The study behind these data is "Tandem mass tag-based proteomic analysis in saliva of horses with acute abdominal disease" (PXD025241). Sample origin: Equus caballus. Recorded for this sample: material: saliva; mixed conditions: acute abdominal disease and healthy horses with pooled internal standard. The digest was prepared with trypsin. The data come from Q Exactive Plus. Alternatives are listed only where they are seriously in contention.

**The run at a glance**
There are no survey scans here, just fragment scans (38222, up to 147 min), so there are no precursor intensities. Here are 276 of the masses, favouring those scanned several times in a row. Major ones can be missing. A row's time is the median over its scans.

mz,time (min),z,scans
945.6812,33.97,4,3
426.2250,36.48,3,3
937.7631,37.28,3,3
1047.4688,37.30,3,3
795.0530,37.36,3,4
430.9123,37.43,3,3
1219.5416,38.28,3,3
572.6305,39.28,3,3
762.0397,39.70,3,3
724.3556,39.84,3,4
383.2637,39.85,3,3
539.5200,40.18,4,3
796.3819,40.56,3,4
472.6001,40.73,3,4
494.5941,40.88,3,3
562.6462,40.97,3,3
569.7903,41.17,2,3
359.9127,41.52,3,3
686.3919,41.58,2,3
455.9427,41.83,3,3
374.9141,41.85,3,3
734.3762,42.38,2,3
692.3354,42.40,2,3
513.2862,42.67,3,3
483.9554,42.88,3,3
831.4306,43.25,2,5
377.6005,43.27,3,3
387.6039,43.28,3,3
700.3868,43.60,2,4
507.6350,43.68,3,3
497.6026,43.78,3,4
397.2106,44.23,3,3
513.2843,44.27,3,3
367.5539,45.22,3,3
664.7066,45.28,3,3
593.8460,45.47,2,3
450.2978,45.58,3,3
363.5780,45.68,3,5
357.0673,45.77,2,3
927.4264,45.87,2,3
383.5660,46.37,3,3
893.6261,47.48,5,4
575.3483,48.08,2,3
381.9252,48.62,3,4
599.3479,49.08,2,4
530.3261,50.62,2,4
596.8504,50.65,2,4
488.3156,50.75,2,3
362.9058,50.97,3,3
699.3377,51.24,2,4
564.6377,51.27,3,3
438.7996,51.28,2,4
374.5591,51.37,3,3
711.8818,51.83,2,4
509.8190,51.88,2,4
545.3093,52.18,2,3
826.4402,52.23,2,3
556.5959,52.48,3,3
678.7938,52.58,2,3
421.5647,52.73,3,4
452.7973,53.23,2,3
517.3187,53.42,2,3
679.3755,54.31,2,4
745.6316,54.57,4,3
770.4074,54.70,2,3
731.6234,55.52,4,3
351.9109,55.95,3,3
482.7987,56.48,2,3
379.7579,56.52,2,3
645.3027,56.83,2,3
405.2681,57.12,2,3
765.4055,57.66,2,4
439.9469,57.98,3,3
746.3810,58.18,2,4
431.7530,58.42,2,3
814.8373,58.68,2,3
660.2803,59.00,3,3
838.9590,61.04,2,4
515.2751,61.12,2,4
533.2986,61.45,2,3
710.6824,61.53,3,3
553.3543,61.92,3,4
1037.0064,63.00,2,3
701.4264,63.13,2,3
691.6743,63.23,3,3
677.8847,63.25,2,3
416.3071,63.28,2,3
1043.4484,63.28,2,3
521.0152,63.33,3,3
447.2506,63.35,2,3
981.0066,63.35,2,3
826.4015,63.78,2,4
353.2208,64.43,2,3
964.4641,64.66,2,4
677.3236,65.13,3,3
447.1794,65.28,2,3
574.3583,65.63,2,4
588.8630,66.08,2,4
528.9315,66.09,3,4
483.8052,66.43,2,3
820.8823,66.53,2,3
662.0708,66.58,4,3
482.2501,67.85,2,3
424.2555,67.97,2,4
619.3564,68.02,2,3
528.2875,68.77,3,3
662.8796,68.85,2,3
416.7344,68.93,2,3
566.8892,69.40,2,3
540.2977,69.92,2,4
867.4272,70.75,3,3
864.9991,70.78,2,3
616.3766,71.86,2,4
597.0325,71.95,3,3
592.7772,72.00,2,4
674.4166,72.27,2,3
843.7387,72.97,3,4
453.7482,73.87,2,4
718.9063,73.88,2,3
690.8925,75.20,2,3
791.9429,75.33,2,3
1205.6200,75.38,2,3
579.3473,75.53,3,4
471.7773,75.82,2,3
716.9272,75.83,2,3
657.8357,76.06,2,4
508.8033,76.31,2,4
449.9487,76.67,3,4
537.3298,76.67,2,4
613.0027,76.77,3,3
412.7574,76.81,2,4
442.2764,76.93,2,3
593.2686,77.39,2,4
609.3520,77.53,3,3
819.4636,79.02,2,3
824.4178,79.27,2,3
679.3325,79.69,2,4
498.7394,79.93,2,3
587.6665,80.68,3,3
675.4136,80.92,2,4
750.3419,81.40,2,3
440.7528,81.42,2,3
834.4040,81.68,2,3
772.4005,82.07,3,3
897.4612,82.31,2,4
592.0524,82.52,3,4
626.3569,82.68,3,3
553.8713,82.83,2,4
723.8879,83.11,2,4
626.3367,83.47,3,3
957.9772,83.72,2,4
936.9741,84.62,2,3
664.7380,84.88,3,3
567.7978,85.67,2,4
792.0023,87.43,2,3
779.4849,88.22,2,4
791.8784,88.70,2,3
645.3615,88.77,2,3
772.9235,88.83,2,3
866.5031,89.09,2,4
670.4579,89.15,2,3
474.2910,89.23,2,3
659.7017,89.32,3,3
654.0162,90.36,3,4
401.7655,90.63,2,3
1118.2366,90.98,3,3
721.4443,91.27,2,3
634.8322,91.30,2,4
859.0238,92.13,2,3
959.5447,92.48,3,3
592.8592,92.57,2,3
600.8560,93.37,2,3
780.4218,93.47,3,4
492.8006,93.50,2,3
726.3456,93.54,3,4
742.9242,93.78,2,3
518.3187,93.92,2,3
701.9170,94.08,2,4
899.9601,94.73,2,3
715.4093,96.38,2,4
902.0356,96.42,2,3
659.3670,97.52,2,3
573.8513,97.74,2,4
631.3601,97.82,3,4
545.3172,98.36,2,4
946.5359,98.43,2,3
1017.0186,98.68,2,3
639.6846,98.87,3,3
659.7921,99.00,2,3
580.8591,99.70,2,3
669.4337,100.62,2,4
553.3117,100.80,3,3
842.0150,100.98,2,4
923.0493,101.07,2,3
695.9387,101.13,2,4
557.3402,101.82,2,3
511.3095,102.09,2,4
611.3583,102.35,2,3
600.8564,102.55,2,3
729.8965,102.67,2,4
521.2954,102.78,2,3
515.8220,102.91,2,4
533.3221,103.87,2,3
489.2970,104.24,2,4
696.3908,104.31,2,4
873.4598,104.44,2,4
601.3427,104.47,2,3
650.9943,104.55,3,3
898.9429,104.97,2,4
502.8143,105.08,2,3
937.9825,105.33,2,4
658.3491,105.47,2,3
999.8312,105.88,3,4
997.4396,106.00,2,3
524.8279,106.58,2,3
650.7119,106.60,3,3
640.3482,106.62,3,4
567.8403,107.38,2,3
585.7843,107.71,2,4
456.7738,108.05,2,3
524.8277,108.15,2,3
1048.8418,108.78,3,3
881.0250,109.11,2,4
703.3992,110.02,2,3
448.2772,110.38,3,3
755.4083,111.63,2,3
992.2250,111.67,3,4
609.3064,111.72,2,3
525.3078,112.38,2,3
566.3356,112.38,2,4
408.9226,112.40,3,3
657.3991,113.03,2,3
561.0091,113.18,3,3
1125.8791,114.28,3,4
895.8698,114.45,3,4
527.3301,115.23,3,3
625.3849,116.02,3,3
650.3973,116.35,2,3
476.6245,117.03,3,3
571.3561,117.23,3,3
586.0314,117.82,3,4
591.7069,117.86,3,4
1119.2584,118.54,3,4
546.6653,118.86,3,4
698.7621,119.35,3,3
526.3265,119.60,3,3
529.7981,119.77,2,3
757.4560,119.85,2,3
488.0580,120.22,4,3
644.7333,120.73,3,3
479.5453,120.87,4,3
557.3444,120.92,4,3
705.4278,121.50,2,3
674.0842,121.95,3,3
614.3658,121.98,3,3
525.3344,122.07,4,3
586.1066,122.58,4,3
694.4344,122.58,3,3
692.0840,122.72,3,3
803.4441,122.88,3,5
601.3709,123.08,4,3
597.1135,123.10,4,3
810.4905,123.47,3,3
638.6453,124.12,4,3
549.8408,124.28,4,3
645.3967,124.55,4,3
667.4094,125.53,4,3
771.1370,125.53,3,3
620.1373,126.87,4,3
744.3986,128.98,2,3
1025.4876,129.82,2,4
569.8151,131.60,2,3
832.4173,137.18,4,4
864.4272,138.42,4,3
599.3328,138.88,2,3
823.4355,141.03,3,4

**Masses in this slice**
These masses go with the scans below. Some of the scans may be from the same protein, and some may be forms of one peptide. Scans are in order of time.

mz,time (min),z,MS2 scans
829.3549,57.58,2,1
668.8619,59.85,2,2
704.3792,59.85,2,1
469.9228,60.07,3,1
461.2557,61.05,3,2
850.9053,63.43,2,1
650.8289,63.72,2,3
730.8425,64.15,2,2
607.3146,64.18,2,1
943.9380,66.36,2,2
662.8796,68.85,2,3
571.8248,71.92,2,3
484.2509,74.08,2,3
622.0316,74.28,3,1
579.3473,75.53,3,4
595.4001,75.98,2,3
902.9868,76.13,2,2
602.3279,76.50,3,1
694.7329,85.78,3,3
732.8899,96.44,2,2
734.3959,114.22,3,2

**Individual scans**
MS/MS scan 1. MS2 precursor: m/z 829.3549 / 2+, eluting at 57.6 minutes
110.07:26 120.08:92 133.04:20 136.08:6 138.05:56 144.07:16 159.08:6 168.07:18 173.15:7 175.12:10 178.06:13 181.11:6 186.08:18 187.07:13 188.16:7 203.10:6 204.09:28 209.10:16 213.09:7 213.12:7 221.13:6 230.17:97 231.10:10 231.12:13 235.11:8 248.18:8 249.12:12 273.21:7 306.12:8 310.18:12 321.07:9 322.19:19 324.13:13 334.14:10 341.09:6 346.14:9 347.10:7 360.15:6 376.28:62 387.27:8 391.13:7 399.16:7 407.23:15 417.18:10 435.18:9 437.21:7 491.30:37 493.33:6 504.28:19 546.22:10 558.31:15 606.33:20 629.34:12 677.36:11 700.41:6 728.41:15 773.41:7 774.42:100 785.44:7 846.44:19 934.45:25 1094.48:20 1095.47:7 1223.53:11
Assigned peaks: y1+ (376.28), y2+ (491.30), y3+ (606.33), y4+ (677.36), y5+ (774.42), y6+ (934.45), y7+ (1094.48), y8+ (1223.53), b2+ (187.07), b3+ (334.14), b4+ (435.18), b4-H2O+ (417.18), b5-H2O+ (546.22), a2+ (159.08), internal-TEC[+57.0215] (391.13), imm. F (120.08), imm. C(cam) (133.04), tag ion (230.17)
Suggested sequence: ADFTEC[+57.0215]C[+57.0215]PADDK[+229.1629]
Probability: 0.99
Other candidates: none close
Protein: Albumin (ALB, P35747)

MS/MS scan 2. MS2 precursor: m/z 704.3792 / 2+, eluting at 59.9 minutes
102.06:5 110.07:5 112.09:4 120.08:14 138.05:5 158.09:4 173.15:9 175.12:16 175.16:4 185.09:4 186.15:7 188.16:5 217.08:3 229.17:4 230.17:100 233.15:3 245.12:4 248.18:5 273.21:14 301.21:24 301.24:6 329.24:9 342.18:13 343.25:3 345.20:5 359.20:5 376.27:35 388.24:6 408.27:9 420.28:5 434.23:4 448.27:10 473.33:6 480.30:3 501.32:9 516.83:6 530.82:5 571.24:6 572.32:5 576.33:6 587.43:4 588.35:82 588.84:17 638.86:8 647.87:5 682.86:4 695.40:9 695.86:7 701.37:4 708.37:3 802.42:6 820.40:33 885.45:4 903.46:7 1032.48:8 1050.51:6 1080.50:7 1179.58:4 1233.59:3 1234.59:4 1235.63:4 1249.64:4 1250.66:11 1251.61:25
Assigned peaks: y1+ (376.27), y3+ (588.35), b1+ (301.21), b2+ (448.27), b3+ (576.33), b5+ (820.40), b7+ (1032.48), a1+ (273.21), a2+ (420.28), prec-NH3++ (695.86), imm. E (102.06), imm. F (120.08), tag ion (230.17)
Suggested sequence: [+229.1629]-AFQEDPDK[+229.1629]
Probability: 0.90
Other candidates: none close
Protein: Albumin (ALB, P35747)

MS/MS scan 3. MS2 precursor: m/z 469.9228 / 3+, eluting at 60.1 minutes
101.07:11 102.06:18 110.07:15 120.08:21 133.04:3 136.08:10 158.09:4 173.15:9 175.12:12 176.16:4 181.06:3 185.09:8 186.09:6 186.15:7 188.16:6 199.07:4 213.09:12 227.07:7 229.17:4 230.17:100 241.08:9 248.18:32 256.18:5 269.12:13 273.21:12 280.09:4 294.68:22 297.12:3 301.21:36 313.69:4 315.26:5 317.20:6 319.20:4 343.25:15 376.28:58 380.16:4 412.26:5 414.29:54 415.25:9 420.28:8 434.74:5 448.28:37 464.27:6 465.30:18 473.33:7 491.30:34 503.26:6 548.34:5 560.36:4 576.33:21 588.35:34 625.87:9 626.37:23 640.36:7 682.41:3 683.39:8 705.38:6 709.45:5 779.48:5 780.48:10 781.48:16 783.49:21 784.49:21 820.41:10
Same neutral mass as scan 2, in a different charge state and at about the same time. Shared peaks include that scan's b1+, b2+, b3+, b5+, y1+ and y3+.
Assigned peaks: y1+ (376.28), y2+ (491.30), y3+ (588.35), y3++ (294.68), b1+ (301.21), b2+ (448.28), b3+ (576.33), b4+ (705.38), b5+ (820.41), a1+ (273.21), a2+ (420.28), a3+ (548.34), imm. Q (101.07), imm. E (102.06), imm. F (120.08), tag ion (230.17)
Suggested sequence: [+229.1629]-AFQEDPDK[+229.1629]
Probability: 0.99
Other candidates: none close
Protein: Albumin (ALB, P35747)

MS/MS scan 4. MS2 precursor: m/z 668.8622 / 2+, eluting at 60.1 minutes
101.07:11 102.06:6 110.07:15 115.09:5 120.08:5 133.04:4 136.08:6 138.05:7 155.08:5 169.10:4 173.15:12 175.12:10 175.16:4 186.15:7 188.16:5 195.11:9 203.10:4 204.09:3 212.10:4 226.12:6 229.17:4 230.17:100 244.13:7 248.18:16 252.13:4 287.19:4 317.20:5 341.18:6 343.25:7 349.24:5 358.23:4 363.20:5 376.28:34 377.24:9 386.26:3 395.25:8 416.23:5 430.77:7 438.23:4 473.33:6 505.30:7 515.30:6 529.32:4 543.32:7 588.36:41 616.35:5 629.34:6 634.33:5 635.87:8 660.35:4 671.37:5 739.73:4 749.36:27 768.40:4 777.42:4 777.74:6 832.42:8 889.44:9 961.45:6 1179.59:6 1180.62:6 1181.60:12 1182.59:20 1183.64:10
Against scan 2, the neutral mass is about 71.03 Da lighter. Recurring here: scan 2's y1+ and y3+. Moved by the same mass: scan 2's b2+ to 377.24 (b1+ here), b3+ to 505.30 (b2+ here), b5+ to 749.36 (b4+ here), b7+ to 961.45 (b6+ here).
Assigned peaks: y1+ (376.28), y3+ (588.36), y5+ (832.42), b1+ (377.24), b2+ (505.30), b3+ (634.33), b4+ (749.36), b6+ (961.45), a1+ (349.24), prec-NH3++ (660.35), imm. Q (101.07), imm. E (102.06), imm. F (120.08), tag ion (230.17)
Suggested sequence: [+229.1629]-FQEDPDK[+229.1629]
Probability: 0.90
Other candidates: none close
Protein: Albumin (ALB, P35747)

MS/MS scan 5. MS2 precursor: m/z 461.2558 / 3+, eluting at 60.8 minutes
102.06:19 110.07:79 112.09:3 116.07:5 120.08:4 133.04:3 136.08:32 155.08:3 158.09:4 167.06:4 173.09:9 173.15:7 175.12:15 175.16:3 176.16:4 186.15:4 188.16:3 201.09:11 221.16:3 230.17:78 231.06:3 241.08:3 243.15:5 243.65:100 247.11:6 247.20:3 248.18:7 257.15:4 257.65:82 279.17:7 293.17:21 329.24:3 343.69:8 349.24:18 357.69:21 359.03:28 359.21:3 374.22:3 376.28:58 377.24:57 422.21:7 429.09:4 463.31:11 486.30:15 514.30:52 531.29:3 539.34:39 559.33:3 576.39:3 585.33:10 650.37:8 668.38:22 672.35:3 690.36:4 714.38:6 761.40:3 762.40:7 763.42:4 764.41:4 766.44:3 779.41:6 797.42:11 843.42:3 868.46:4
Assigned peaks: y1+ (376.28), y2+ (539.34), y3+ (668.38), y4+ (797.42), y5+ (868.46), b1+ (377.24), b2+ (514.30), b2++ (257.65), b3+ (585.33), b3++ (293.17), b4+ (714.38), b4++ (357.69), b5+ (843.42), b5++ (422.21), y3-H2O+ (650.37), y4-H2O+ (779.41), a1+ (349.24), a2+ (486.30), internal-AE-CO (173.09), internal-AE (201.09), imm. E (102.06), imm. H (110.07), imm. F (120.08), imm. Y (136.08), tag ion (230.17)
Suggested sequence: [+229.1629]-FHAEEYK[+229.1629]
Probability: 0.99
Other candidates: none close
Protein: Albumin (ALB, P35747)

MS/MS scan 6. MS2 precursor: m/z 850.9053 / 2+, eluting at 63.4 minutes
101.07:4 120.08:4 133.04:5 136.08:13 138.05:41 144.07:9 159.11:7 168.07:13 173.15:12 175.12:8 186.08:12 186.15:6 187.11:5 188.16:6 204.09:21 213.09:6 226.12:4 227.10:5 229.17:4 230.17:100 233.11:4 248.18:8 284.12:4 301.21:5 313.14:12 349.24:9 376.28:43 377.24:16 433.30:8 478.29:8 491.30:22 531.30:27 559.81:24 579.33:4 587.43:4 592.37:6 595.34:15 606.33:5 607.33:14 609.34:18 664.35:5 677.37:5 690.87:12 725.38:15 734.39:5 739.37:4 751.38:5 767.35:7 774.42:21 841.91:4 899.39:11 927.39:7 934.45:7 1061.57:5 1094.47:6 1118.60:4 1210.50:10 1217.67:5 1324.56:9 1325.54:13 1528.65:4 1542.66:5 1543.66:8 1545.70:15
Compared with scan 1, the neutral mass is about 43.10 Da heavier. Shared peaks include that scan's y1+, y2+, y3+, y4+, y5+, y6+ and y7+. Moved by the same mass: scan 1's b3+ to 377.24 (b1+ here), b4+ to 478.29 (b2+ here).
Assigned peaks: y1+ (376.28), y2+ (491.30), y3+ (606.33), y4+ (677.37), y5+ (774.42), y6+ (934.45), y7+ (1094.47), y9+ (1324.56), b1+ (377.24), b2+ (478.29), b3+ (607.33), b4+ (767.35), b5+ (927.39), b8+ (1210.50), b9+ (1325.54), a1+ (349.24), a3+ (579.33), a4+ (739.37), a5+ (899.39), prec-H2O++ (841.91), internal-PAD (284.12), imm. F (120.08), imm. C(cam) (133.04), tag ion (230.17)
Suggested sequence: [+229.1629]-FTEC[+57.0215]C[+57.0215]PADDK[+229.1629]
Probability: 0.99
Other candidates: none close
Protein: Albumin (ALB, P35747)

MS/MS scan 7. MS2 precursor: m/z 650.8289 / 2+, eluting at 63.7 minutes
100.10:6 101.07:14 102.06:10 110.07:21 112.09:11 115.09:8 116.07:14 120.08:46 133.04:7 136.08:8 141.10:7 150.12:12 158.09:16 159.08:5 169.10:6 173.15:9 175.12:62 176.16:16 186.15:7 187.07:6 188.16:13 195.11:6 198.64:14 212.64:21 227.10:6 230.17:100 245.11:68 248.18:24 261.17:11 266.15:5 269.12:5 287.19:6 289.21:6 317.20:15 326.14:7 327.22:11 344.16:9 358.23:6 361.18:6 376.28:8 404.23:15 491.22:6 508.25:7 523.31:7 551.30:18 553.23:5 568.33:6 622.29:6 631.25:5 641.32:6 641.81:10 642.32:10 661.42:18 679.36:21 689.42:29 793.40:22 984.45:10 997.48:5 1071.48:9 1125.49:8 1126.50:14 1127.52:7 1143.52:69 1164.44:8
Assigned peaks: y1+ (175.12), y3+ (361.18), y4+ (508.25), y8+ (984.45), b1+ (317.20), b2+ (404.23), b3+ (551.30), b4+ (679.36), b5+ (793.40), y1-NH3+ (158.09), y3-NH3+ (344.16), y4-NH3+ (491.22), a1+ (289.21), a3+ (523.31), prec-NH3++ (642.32), imm. Q (101.07), imm. E (102.06), imm. R-NH3 (112.09), imm. F (120.08), tag ion (230.17)
Suggested sequence: [+229.1629]-SSFQNFGER
Probability: 0.99
Other candidates: none close
Protein: Albumin (ALB, P35747)

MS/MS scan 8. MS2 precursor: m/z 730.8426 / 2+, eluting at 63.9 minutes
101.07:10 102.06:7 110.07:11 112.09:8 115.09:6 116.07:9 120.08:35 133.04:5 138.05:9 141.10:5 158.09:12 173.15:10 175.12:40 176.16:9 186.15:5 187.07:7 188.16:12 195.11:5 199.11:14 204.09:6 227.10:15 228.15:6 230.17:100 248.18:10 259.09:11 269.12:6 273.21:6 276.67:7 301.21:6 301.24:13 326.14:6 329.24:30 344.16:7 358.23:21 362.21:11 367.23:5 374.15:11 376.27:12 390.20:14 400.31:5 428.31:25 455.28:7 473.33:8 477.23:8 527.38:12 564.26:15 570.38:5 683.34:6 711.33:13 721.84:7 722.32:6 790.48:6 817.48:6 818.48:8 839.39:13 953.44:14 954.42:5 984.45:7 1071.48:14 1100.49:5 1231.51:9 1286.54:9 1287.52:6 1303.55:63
Against scan 7, this peptide measures about 160.03 Da heavier. Shared peaks include scan 7's y1+ and y8+. Shifted by that mass: that scan's b1+ to 477.23 (b2+ here), b2+ to 564.26 (b3+ here), b3+ to 711.33 (b4+ here), b4+ to 839.39 (b5+ here), b5+ to 953.44 (b6+ here).
Assigned peaks: y1+ (175.12), y8+ (984.45), y9+ (1071.48), b1+ (390.20), b2+ (477.23), b3+ (564.26), b4+ (711.33), b5+ (839.39), b6+ (953.44), b7+ (1100.49), y1-NH3+ (158.09), y3-NH3+ (344.16), a1+ (362.21), prec-H2O++ (721.84), prec-NH3++ (722.32), imm. Q (101.07), imm. E (102.06), imm. R-NH3 (112.09), imm. F (120.08), imm. C(cam) (133.04), tag ion (230.17)
Suggested sequence: [+229.1629]-C[+57.0215]SSFQNFGER
Probability: 0.99
Other candidates: none close
Protein: Albumin (ALB, P35747)

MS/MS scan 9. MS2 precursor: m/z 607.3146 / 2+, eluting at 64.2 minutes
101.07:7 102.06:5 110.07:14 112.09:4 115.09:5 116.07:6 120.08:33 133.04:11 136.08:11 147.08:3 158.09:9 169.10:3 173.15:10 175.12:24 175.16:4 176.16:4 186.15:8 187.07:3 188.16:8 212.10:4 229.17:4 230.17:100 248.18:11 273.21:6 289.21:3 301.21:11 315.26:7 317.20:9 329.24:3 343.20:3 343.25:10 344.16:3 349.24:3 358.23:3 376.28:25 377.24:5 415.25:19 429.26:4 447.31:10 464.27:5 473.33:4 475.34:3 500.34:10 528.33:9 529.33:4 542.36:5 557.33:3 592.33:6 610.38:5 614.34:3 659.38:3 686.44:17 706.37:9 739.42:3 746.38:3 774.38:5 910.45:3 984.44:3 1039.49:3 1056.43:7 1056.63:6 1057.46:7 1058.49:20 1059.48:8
Against scan 7, the neutral mass is about 87.03 Da lighter. Recurring here: scan 7's b1+ and y1+. Shifted by that mass: scan 7's b3+ to 464.27 (b2+ here), b4+ to 592.33 (b3+ here), b5+ to 706.37 (b4+ here).
Assigned peaks: y1+ (175.12), b1+ (317.20), b2+ (464.27), b3+ (592.33), b4+ (706.37), b6+ (910.45), y1-NH3+ (158.09), y3-NH3+ (344.16), a1+ (289.21), imm. Q (101.07), imm. E (102.06), imm. R-NH3 (112.09), imm. F (120.08), tag ion (230.17)
Suggested sequence: [+229.1629]-SFQNFGER
Probability: 0.99
Other candidates: none close
Protein: Albumin (ALB, P35747)

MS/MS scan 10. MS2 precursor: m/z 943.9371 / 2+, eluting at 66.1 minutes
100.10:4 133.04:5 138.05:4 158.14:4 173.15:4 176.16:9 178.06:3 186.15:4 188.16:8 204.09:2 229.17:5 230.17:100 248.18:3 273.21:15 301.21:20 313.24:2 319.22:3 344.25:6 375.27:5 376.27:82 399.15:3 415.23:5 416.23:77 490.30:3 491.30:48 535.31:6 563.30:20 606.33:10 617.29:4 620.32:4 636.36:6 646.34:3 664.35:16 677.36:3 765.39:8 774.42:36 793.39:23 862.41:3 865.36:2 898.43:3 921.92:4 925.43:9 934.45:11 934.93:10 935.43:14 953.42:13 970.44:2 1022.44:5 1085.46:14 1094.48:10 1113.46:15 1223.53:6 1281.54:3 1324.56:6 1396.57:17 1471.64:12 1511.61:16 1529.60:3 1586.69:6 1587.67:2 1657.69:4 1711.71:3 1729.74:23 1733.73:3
Relative to scan 1, this peptide measures about 229.16 Da heavier. Shared peaks include that scan's y1+, y2+, y3+, y4+, y5+, y6+, y7+ and y8+. Shifted by that mass: scan 1's b2+ to 416.23, b3+ to 563.30, b4+ to 664.35.
Assigned peaks: y1+ (376.27), y2+ (491.30), y3+ (606.33), y4+ (677.36), y5+ (774.42), y6+ (934.45), y7+ (1094.48), y8+ (1223.53), y9+ (1324.56), y10+ (1471.64), b1+ (301.21), b2+ (416.23), b3+ (563.30), b4+ (664.35), b5+ (793.39), b6+ (953.42), b7+ (1113.46), b9+ (1281.54), b10+ (1396.57), b11+ (1511.61), b4-H2O+ (646.34), a1+ (273.21), a3+ (535.31), a4+ (636.36), a5+ (765.39), a6+ (925.43), a7+ (1085.46), prec-H2O++ (934.93), prec-NH3++ (935.43), internal-PADD (399.15), imm. C(cam) (133.04), tag ion (230.17)
Suggested sequence: [+229.1629]-ADFTEC[+57.0215]C[+57.0215]PADDK[+229.1629]
Probability: 0.99
Other candidates: none close
Protein: Albumin (ALB, P35747)

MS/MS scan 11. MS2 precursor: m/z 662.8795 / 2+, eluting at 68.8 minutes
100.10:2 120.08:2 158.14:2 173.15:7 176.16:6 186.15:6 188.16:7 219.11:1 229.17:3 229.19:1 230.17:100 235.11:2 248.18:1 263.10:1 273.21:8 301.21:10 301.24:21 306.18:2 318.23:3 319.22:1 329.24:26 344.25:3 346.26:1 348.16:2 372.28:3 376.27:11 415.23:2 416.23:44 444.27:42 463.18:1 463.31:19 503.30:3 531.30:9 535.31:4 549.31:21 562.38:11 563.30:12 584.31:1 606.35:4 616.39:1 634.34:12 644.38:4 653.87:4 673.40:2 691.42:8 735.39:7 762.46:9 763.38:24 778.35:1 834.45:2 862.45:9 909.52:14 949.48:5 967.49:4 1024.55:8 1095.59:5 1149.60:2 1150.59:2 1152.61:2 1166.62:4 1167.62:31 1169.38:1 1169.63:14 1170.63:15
Assigned peaks: y1+ (376.27), y2+ (463.31), y3+ (562.38), y4+ (691.42), y5+ (762.46), y6+ (909.52), y7+ (1024.55), b1+ (301.21), b2+ (416.23), b3+ (563.30), b4+ (634.34), b5+ (763.38), b6+ (862.45), b7+ (949.48), a1+ (273.21), a3+ (535.31), a4+ (606.35), a5+ (735.39), a6+ (834.45), prec-H2O++ (653.87), internal-FAE (348.16), imm. F (120.08), tag ion (230.17)
Suggested sequence: [+229.1629]-ADFAEVSK[+229.1629]
Probability: 0.99
Other candidates: none close
Protein: Albumin (ALB, P35747)

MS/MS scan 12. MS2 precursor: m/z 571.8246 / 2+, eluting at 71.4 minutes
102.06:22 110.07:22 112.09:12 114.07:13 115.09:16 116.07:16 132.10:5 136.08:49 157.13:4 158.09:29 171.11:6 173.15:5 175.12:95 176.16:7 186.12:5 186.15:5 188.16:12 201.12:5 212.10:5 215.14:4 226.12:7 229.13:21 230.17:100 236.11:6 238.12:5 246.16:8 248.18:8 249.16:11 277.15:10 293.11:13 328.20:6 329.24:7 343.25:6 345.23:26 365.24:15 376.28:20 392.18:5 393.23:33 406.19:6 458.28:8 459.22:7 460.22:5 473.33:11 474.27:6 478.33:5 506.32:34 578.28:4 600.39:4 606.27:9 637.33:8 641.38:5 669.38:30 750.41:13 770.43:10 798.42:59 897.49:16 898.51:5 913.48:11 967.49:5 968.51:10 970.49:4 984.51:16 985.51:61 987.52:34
Assigned peaks: y1+ (175.12), y2+ (246.16), y3+ (345.23), y4+ (474.27), y5+ (637.33), y6+ (750.41), b1+ (393.23), b2+ (506.32), b3+ (669.38), b4+ (798.42), b5+ (897.49), y1-NH3+ (158.09), y2-NH3+ (229.13), y3-NH3+ (328.20), a1+ (365.24), a3+ (641.38), a4+ (770.43), internal-VA (171.11), internal-LY-CO (249.16), internal-LY (277.15), internal-YE (293.11), internal-YEV (392.18), internal-LYE (406.19), imm. E (102.06), imm. R-NH3 (112.09), imm. Y (136.08), tag ion (230.17)
Suggested sequence: [+229.1629]-YLYEVAR
Probability: 0.99
Other candidates: none close
Protein: Albumin (ALB, P35747)

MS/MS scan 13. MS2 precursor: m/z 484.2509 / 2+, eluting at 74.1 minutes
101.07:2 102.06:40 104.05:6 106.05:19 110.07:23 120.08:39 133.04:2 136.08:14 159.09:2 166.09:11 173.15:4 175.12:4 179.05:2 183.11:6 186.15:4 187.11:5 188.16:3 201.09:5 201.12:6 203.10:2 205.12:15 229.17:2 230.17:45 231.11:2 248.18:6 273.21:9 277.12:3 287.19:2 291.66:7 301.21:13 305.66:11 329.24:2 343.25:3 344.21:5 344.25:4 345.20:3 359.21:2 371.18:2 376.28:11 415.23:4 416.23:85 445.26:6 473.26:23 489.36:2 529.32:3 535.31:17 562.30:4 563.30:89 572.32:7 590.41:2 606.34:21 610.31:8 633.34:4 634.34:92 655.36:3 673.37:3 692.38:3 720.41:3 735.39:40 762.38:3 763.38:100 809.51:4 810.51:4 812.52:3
Relative to scan 11, the neutral mass is about 357.26 Da lighter. Shared peaks include that scan's b1+, b2+, b3+, b4+ and b5+. Shifted by that mass: scan 11's y2+ to 106.05 (y1+ here), y3+ to 205.12 (y2+ here).
Assigned peaks: y1+ (106.05), y2+ (205.12), b1+ (301.21), b2+ (416.23), b3+ (563.30), b4+ (634.34), b5+ (763.38), y2-H2O+ (187.11), a1+ (273.21), a3+ (535.31), a4+ (606.34), a5+ (735.39), internal-AE (201.09), imm. E (102.06), imm. F (120.08), tag ion (230.17)
Suggested sequence: [+229.1629]-ADFAEVS
Probability: 0.98
Other candidates: none close
Protein: Albumin (ALB, P35747)

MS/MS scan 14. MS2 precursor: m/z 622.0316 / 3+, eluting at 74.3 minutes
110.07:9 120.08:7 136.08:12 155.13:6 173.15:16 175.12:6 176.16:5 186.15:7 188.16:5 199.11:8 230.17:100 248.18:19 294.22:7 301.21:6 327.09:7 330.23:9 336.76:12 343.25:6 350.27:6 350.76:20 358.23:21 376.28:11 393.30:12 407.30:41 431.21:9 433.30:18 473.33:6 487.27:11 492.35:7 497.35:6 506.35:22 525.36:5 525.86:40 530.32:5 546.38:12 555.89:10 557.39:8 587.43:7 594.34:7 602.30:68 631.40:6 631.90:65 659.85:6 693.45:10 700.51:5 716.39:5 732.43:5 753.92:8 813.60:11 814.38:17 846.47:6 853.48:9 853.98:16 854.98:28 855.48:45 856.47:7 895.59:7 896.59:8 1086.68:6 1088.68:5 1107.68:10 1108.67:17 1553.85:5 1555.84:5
Assigned peaks: y1+ (376.28), y2+ (433.30), y3+ (546.38), y4+ (693.45), y5++ (525.86), y7++ (631.90), b1+ (358.23), b2+ (487.27), b3+ (602.30), b5+ (814.38), b7++ (659.85), b8++ (716.39), a1+ (330.23), imm. F (120.08), tag ion (230.17)
Suggested sequence: [+229.1629]-QEDPDK[+229.1629]FLGK[+229.1629]
Probability: 0.99
Other candidates: none close
Protein: Albumin (ALB, P35747)

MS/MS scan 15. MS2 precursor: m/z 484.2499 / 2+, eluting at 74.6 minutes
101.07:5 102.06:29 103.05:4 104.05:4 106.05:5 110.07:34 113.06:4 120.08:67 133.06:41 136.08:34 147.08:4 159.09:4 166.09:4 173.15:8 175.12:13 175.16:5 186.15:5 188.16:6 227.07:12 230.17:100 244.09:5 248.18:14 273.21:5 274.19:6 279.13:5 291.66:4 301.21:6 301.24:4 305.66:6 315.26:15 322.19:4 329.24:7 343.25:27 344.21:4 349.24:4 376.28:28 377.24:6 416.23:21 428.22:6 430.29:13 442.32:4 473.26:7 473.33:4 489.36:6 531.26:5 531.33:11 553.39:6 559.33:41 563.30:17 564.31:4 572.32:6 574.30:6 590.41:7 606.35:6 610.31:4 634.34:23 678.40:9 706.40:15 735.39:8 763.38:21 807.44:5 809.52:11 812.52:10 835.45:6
The same precursor as scan 13. Recurring here: scan 13's b1+, b2+, b3+, b4+, b5+ and y1+.
Assigned peaks: y1+ (106.05), b1+ (301.21), b2+ (416.23), b3+ (563.30), b4+ (634.34), b5+ (763.38), a1+ (273.21), a4+ (606.35), a5+ (735.39), imm. E (102.06), imm. F (120.08), tag ion (230.17)
Suggested sequence: [+229.1629]-ADFAEVS
Probability: 0.80
Other candidates: none close
Protein: Albumin (ALB, P35747), if the peptide is right

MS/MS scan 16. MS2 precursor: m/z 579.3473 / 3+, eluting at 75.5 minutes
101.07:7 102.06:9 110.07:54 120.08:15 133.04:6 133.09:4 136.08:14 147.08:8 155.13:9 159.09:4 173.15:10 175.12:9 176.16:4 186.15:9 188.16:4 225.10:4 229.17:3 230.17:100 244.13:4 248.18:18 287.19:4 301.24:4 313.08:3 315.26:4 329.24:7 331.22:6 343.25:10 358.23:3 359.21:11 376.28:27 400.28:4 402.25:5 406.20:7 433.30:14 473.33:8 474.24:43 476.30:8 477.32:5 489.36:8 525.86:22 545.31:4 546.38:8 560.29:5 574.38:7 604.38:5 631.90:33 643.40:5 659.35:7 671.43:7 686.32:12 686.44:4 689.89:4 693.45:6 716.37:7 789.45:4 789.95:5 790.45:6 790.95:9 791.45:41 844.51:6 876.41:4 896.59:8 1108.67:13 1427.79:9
Against scan 14, the neutral mass is about 128.05 Da lighter. Recurring here: scan 14's y1+, y2+, y3+, y4+, y5++ and y7++. Shifted by that mass: scan 14's b2+ to 359.21 (b1+ here), b3+ to 474.24 (b2+ here), b5+ to 686.32 (b4+ here).
Assigned peaks: y1+ (376.28), y2+ (433.30), y3+ (546.38), y4+ (693.45), y5++ (525.86), y7++ (631.90), b1+ (359.21), b2+ (474.24), b4+ (686.32), a1+ (331.22), imm. E (102.06), imm. F (120.08), tag ion (230.17)
Suggested sequence: [+229.1629]-EDPDK[+229.1629]FLGK[+229.1629]
Probability: 0.99
Other candidates: none close
Protein: Albumin (ALB, P35747)

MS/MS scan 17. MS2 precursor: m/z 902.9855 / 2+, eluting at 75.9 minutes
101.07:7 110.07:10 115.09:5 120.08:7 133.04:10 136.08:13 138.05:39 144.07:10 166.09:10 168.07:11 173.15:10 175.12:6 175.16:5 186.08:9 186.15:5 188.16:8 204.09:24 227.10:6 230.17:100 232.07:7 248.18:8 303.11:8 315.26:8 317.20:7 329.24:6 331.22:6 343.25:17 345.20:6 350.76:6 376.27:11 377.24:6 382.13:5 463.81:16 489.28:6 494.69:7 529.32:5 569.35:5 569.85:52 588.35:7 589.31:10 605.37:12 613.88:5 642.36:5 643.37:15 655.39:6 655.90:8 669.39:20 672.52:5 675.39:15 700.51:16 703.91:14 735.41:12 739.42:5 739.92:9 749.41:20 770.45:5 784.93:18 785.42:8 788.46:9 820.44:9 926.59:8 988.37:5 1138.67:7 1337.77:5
Assigned peaks: y1+ (166.09), b1+ (343.25), b2+ (700.51), b4+ (926.59), b6+ (1138.67), b6++ (569.85), b7++ (605.37), b8+ (1337.77), b8++ (669.39), b9++ (749.41), b10++ (784.93), b11++ (820.44), a1+ (315.26), a2+ (672.52), internal-C[+57.0215]AA (303.11), imm. Q (101.07), imm. F (120.08), imm. C(cam) (133.04), tag ion (230.17)
Suggested sequence: [+229.1629]-LK[+229.1629]PEPDAQC[+57.0215]AAF
Probability: 0.99
Other candidates: none close
Protein: Albumin (ALB, P35747)

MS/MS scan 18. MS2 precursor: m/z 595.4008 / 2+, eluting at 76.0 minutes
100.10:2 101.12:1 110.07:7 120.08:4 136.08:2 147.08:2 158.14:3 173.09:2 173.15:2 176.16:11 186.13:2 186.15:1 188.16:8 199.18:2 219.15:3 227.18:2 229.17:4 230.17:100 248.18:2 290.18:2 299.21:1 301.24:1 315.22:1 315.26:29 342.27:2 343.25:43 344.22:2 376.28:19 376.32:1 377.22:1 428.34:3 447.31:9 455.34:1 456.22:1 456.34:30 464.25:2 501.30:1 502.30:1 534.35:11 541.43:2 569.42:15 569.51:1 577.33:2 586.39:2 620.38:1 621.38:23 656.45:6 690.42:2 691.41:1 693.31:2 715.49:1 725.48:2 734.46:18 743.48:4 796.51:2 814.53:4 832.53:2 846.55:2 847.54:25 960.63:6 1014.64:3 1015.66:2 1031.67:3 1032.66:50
Assigned peaks: y1+ (376.28), y2+ (447.31), y3+ (534.35), y4+ (621.38), y5+ (734.46), y6+ (847.54), b1+ (343.25), b2+ (456.34), b3+ (569.42), b4+ (656.45), b5+ (743.48), b6+ (814.53), b5-H2O+ (725.48), b6-H2O+ (796.51), a1+ (315.26), a2+ (428.34), a3+ (541.43), a5+ (715.49), prec-H2O++ (586.39), internal-LL-CO (199.18), internal-LL (227.18), tag ion (230.17)
Suggested sequence: [+229.1629]-ILLSSAK[+229.1629]
Probability: 0.99
Other candidates: none close
Protein: Albumin (ALB, P35747)

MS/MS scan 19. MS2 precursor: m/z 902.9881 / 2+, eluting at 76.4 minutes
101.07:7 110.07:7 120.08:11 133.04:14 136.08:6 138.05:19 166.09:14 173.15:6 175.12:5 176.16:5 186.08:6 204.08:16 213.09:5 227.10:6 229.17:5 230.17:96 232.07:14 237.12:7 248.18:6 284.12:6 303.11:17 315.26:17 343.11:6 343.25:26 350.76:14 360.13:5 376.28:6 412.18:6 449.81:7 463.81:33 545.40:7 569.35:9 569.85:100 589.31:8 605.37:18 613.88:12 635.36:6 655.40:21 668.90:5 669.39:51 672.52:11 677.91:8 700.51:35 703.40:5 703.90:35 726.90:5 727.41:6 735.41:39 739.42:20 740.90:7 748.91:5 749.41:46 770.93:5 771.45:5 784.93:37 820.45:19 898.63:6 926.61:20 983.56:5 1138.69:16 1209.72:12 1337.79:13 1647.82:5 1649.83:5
The same precursor as scan 17. Shared peaks include that scan's b6++, b7++, b8+, b8++, b9++, b10++, b11++ and y1+.
Assigned peaks: y1+ (166.09), y2+ (237.12), b1+ (343.25), b2+ (700.51), b4+ (926.61), b6+ (1138.69), b6++ (569.85), b7+ (1209.72), b7++ (605.37), b8+ (1337.79), b8++ (669.39), b9++ (749.41), b10++ (784.93), b11++ (820.45), b9-NH3++ (740.90), a1+ (315.26), a2+ (672.52), internal-C[+57.0215]A-CO (204.08), internal-PD (213.09), internal-PE (227.10), internal-C[+57.0215]A (232.07), internal-PDA (284.12), internal-C[+57.0215]AA (303.11), internal-AQC[+57.0215] (360.13), internal-PDAQ (412.18), imm. Q (101.07), imm. F (120.08), imm. C(cam) (133.04), tag ion (230.17)
Suggested sequence: [+229.1629]-LK[+229.1629]PEPDAQC[+57.0215]AAF
Probability: 0.99
Other candidates: none close
Protein: Albumin (ALB, P35747)

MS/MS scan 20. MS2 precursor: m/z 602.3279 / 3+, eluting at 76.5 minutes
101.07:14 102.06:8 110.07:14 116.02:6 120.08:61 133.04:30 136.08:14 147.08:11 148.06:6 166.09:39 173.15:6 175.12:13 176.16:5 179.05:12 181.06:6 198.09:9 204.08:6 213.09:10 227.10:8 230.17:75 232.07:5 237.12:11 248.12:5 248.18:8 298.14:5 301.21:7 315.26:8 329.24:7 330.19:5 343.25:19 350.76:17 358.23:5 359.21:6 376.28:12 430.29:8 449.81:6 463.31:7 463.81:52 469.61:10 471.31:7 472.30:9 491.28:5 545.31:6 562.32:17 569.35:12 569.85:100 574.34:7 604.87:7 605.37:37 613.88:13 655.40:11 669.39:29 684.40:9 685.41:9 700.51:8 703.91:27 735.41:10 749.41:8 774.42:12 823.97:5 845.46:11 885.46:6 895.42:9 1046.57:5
Same neutral mass as scan 19, at another charge and at about the same time. The peaks in common include that scan's b1+, b2+, b6++, b7++, b8++, b9++, y1+ and y2+.
Assigned peaks: y1+ (166.09), y2+ (237.12), b1+ (343.25), b2+ (700.51), b2++ (350.76), b4++ (463.81), b6++ (569.85), b7++ (605.37), b8++ (669.39), b9++ (749.41), a1+ (315.26), internal-C[+57.0215]A-CO (204.08), internal-PD (213.09), internal-PE (227.10), internal-C[+57.0215]A (232.07), imm. Q (101.07), imm. E (102.06), imm. F (120.08), imm. C(cam) (133.04), tag ion (230.17)
Suggested sequence: [+229.1629]-LK[+229.1629]PEPDAQC[+57.0215]AAF
Probability: 0.99
Other candidates: none close
Protein: Albumin (ALB, P35747)

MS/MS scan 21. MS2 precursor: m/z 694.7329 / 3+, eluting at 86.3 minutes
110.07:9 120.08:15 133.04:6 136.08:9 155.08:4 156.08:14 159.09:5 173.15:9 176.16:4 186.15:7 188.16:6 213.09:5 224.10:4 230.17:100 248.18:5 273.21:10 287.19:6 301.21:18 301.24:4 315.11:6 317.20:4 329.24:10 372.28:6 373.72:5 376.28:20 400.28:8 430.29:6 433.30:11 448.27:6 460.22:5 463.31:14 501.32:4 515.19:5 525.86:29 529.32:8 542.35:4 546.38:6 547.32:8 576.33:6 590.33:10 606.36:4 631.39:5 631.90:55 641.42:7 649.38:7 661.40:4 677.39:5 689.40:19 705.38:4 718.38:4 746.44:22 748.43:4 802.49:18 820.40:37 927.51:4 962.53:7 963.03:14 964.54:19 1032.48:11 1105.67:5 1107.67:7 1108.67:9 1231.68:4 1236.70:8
Compared with scan 14, the neutral mass is about 218.10 Da heavier. Shared peaks include scan 14's y1+, y2+, y3+, y5++ and y7++. Shifted by that mass: that scan's b1+ to 576.33 (b3+ here), b2+ to 705.38 (b4+ here), b3+ to 820.40 (b5+ here), b5+ to 1032.48 (b7+ here).
Assigned peaks: y1+ (376.28), y2+ (433.30), y3+ (546.38), y5++ (525.86), y7++ (631.90), y8++ (689.40), b1+ (301.21), b2+ (448.27), b3+ (576.33), b4+ (705.38), b5+ (820.40), b7+ (1032.48), a1+ (273.21), imm. F (120.08), tag ion (230.17)
Suggested sequence: [+229.1629]-AFQEDPDK[+229.1629]FLGK[+229.1629]
Probability: 0.99
Other candidates: none close
Protein: Albumin (ALB, P35747)

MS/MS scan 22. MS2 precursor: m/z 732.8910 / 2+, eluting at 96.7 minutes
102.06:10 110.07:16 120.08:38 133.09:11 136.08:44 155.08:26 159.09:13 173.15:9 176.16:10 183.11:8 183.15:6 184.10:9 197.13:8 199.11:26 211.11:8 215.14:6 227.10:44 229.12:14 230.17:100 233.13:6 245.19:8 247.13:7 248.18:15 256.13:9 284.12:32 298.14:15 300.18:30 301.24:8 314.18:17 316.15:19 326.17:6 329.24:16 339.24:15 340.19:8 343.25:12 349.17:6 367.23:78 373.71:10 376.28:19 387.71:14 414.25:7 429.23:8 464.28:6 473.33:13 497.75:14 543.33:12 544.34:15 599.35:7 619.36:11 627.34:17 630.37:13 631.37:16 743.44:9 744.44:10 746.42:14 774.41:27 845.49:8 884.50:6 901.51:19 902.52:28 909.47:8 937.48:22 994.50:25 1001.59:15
Assigned peaks: y2+ (245.19), b1+ (367.23), b2+ (464.28), b3+ (627.34), b4+ (774.41), b5+ (937.48), b6+ (994.50), b6++ (497.75), a1+ (339.24), a3+ (599.35), internal-GPE (284.12), internal-PEL (340.19), imm. E (102.06), imm. H (110.07), imm. F (120.08), imm. Y (136.08), tag ion (230.17)
Suggested sequence: [+229.1629]-HPYFYGPELL
Probability: 0.99
Other candidates: none close
Protein: Albumin (ALB, P35747)

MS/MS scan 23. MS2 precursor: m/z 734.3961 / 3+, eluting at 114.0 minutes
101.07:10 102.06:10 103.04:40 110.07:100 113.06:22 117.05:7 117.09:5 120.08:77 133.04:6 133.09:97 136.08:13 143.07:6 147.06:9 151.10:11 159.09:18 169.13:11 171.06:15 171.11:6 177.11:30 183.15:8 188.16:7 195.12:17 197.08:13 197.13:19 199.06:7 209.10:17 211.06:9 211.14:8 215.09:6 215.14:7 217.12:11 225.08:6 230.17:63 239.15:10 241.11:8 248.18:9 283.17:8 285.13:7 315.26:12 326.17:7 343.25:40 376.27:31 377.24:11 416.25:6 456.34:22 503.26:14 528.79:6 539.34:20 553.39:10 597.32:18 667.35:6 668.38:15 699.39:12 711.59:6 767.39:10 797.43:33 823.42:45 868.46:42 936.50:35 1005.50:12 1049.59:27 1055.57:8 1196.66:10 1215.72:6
Compared with scan 5, this peptide measures about 819.42 Da heavier. The peaks in common include that scan's b1+, y1+, y2+, y3+, y4+ and y5+. Shifted by that mass, divided by the ion's charge: scan 5's b2++ to 667.35 (b9++ here), b4++ to 767.39 (b11++ here).
Assigned peaks: y1+ (376.27), y2+ (539.34), y3+ (668.38), y4+ (797.43), y5+ (868.46), y6+ (1005.50), y6++ (503.26), b1+ (377.24), b3+ (597.32), b5+ (823.42), b6+ (936.50), b7+ (1049.59), b8+ (1196.66), b9++ (667.35), b11++ (767.39), internal-HA (209.10), internal-FH (285.13), imm. E (102.06), imm. H (110.07), imm. F (120.08), imm. Y (136.08), tag ion (230.17)
Suggested sequence: [+229.1629]-FYGPELLFHAEEYK[+229.1629]
Probability: 0.99
Other candidates: none close
Protein: Albumin (ALB, P35747)

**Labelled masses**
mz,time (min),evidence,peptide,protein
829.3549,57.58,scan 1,ADFTEC[+57.0215]C[+57.0215]PADDK[+229.1629],ALB
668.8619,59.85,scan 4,[+229.1629]-FQEDPDK[+229.1629],ALB
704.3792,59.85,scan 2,[+229.1629]-AFQEDPDK[+229.1629],ALB
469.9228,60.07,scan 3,[+229.1629]-AFQEDPDK[+229.1629],ALB
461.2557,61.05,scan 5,[+229.1629]-FHAEEYK[+229.1629],ALB
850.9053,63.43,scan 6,[+229.1629]-FTEC[+57.0215]C[+57.0215]PADDK[+229.1629],ALB
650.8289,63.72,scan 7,[+229.1629]-SSFQNFGER,ALB
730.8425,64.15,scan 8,[+229.1629]-C[+57.0215]SSFQNFGER,ALB
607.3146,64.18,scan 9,[+229.1629]-SFQNFGER,ALB
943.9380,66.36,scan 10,[+229.1629]-ADFTEC[+57.0215]C[+57.0215]PADDK[+229.1629],ALB
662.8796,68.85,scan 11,[+229.1629]-ADFAEVSK[+229.1629],ALB
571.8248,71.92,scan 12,[+229.1629]-YLYEVAR,ALB
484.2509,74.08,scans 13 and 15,[+229.1629]-ADFAEVS,ALB
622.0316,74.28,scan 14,[+229.1629]-QEDPDK[+229.1629]FLGK[+229.1629],ALB
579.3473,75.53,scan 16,[+229.1629]-EDPDK[+229.1629]FLGK[+229.1629],ALB
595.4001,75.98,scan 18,[+229.1629]-ILLSSAK[+229.1629],ALB
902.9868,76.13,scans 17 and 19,[+229.1629]-LK[+229.1629]PEPDAQC[+57.0215]AAF,ALB
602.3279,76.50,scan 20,[+229.1629]-LK[+229.1629]PEPDAQC[+57.0215]AAF,ALB
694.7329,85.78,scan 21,[+229.1629]-AFQEDPDK[+229.1629]FLGK[+229.1629],ALB
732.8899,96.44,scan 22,[+229.1629]-HPYFYGPELL,ALB
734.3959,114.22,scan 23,[+229.1629]-FYGPELLFHAEEYK[+229.1629],ALB

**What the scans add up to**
- Scans 1, 2, 3, 4, 5, 6, 7, 8, 9, 10, 11, 12, 13, 14, 16, 17, 18, 19, 20, 21, 22 and 23: 18 peptides of Albumin (ALB, P35747). These scans cover residues 139-167, 169-197, 212-218, 223-232 and 249-256 of its 607 residues. Scan 15 may belong here too.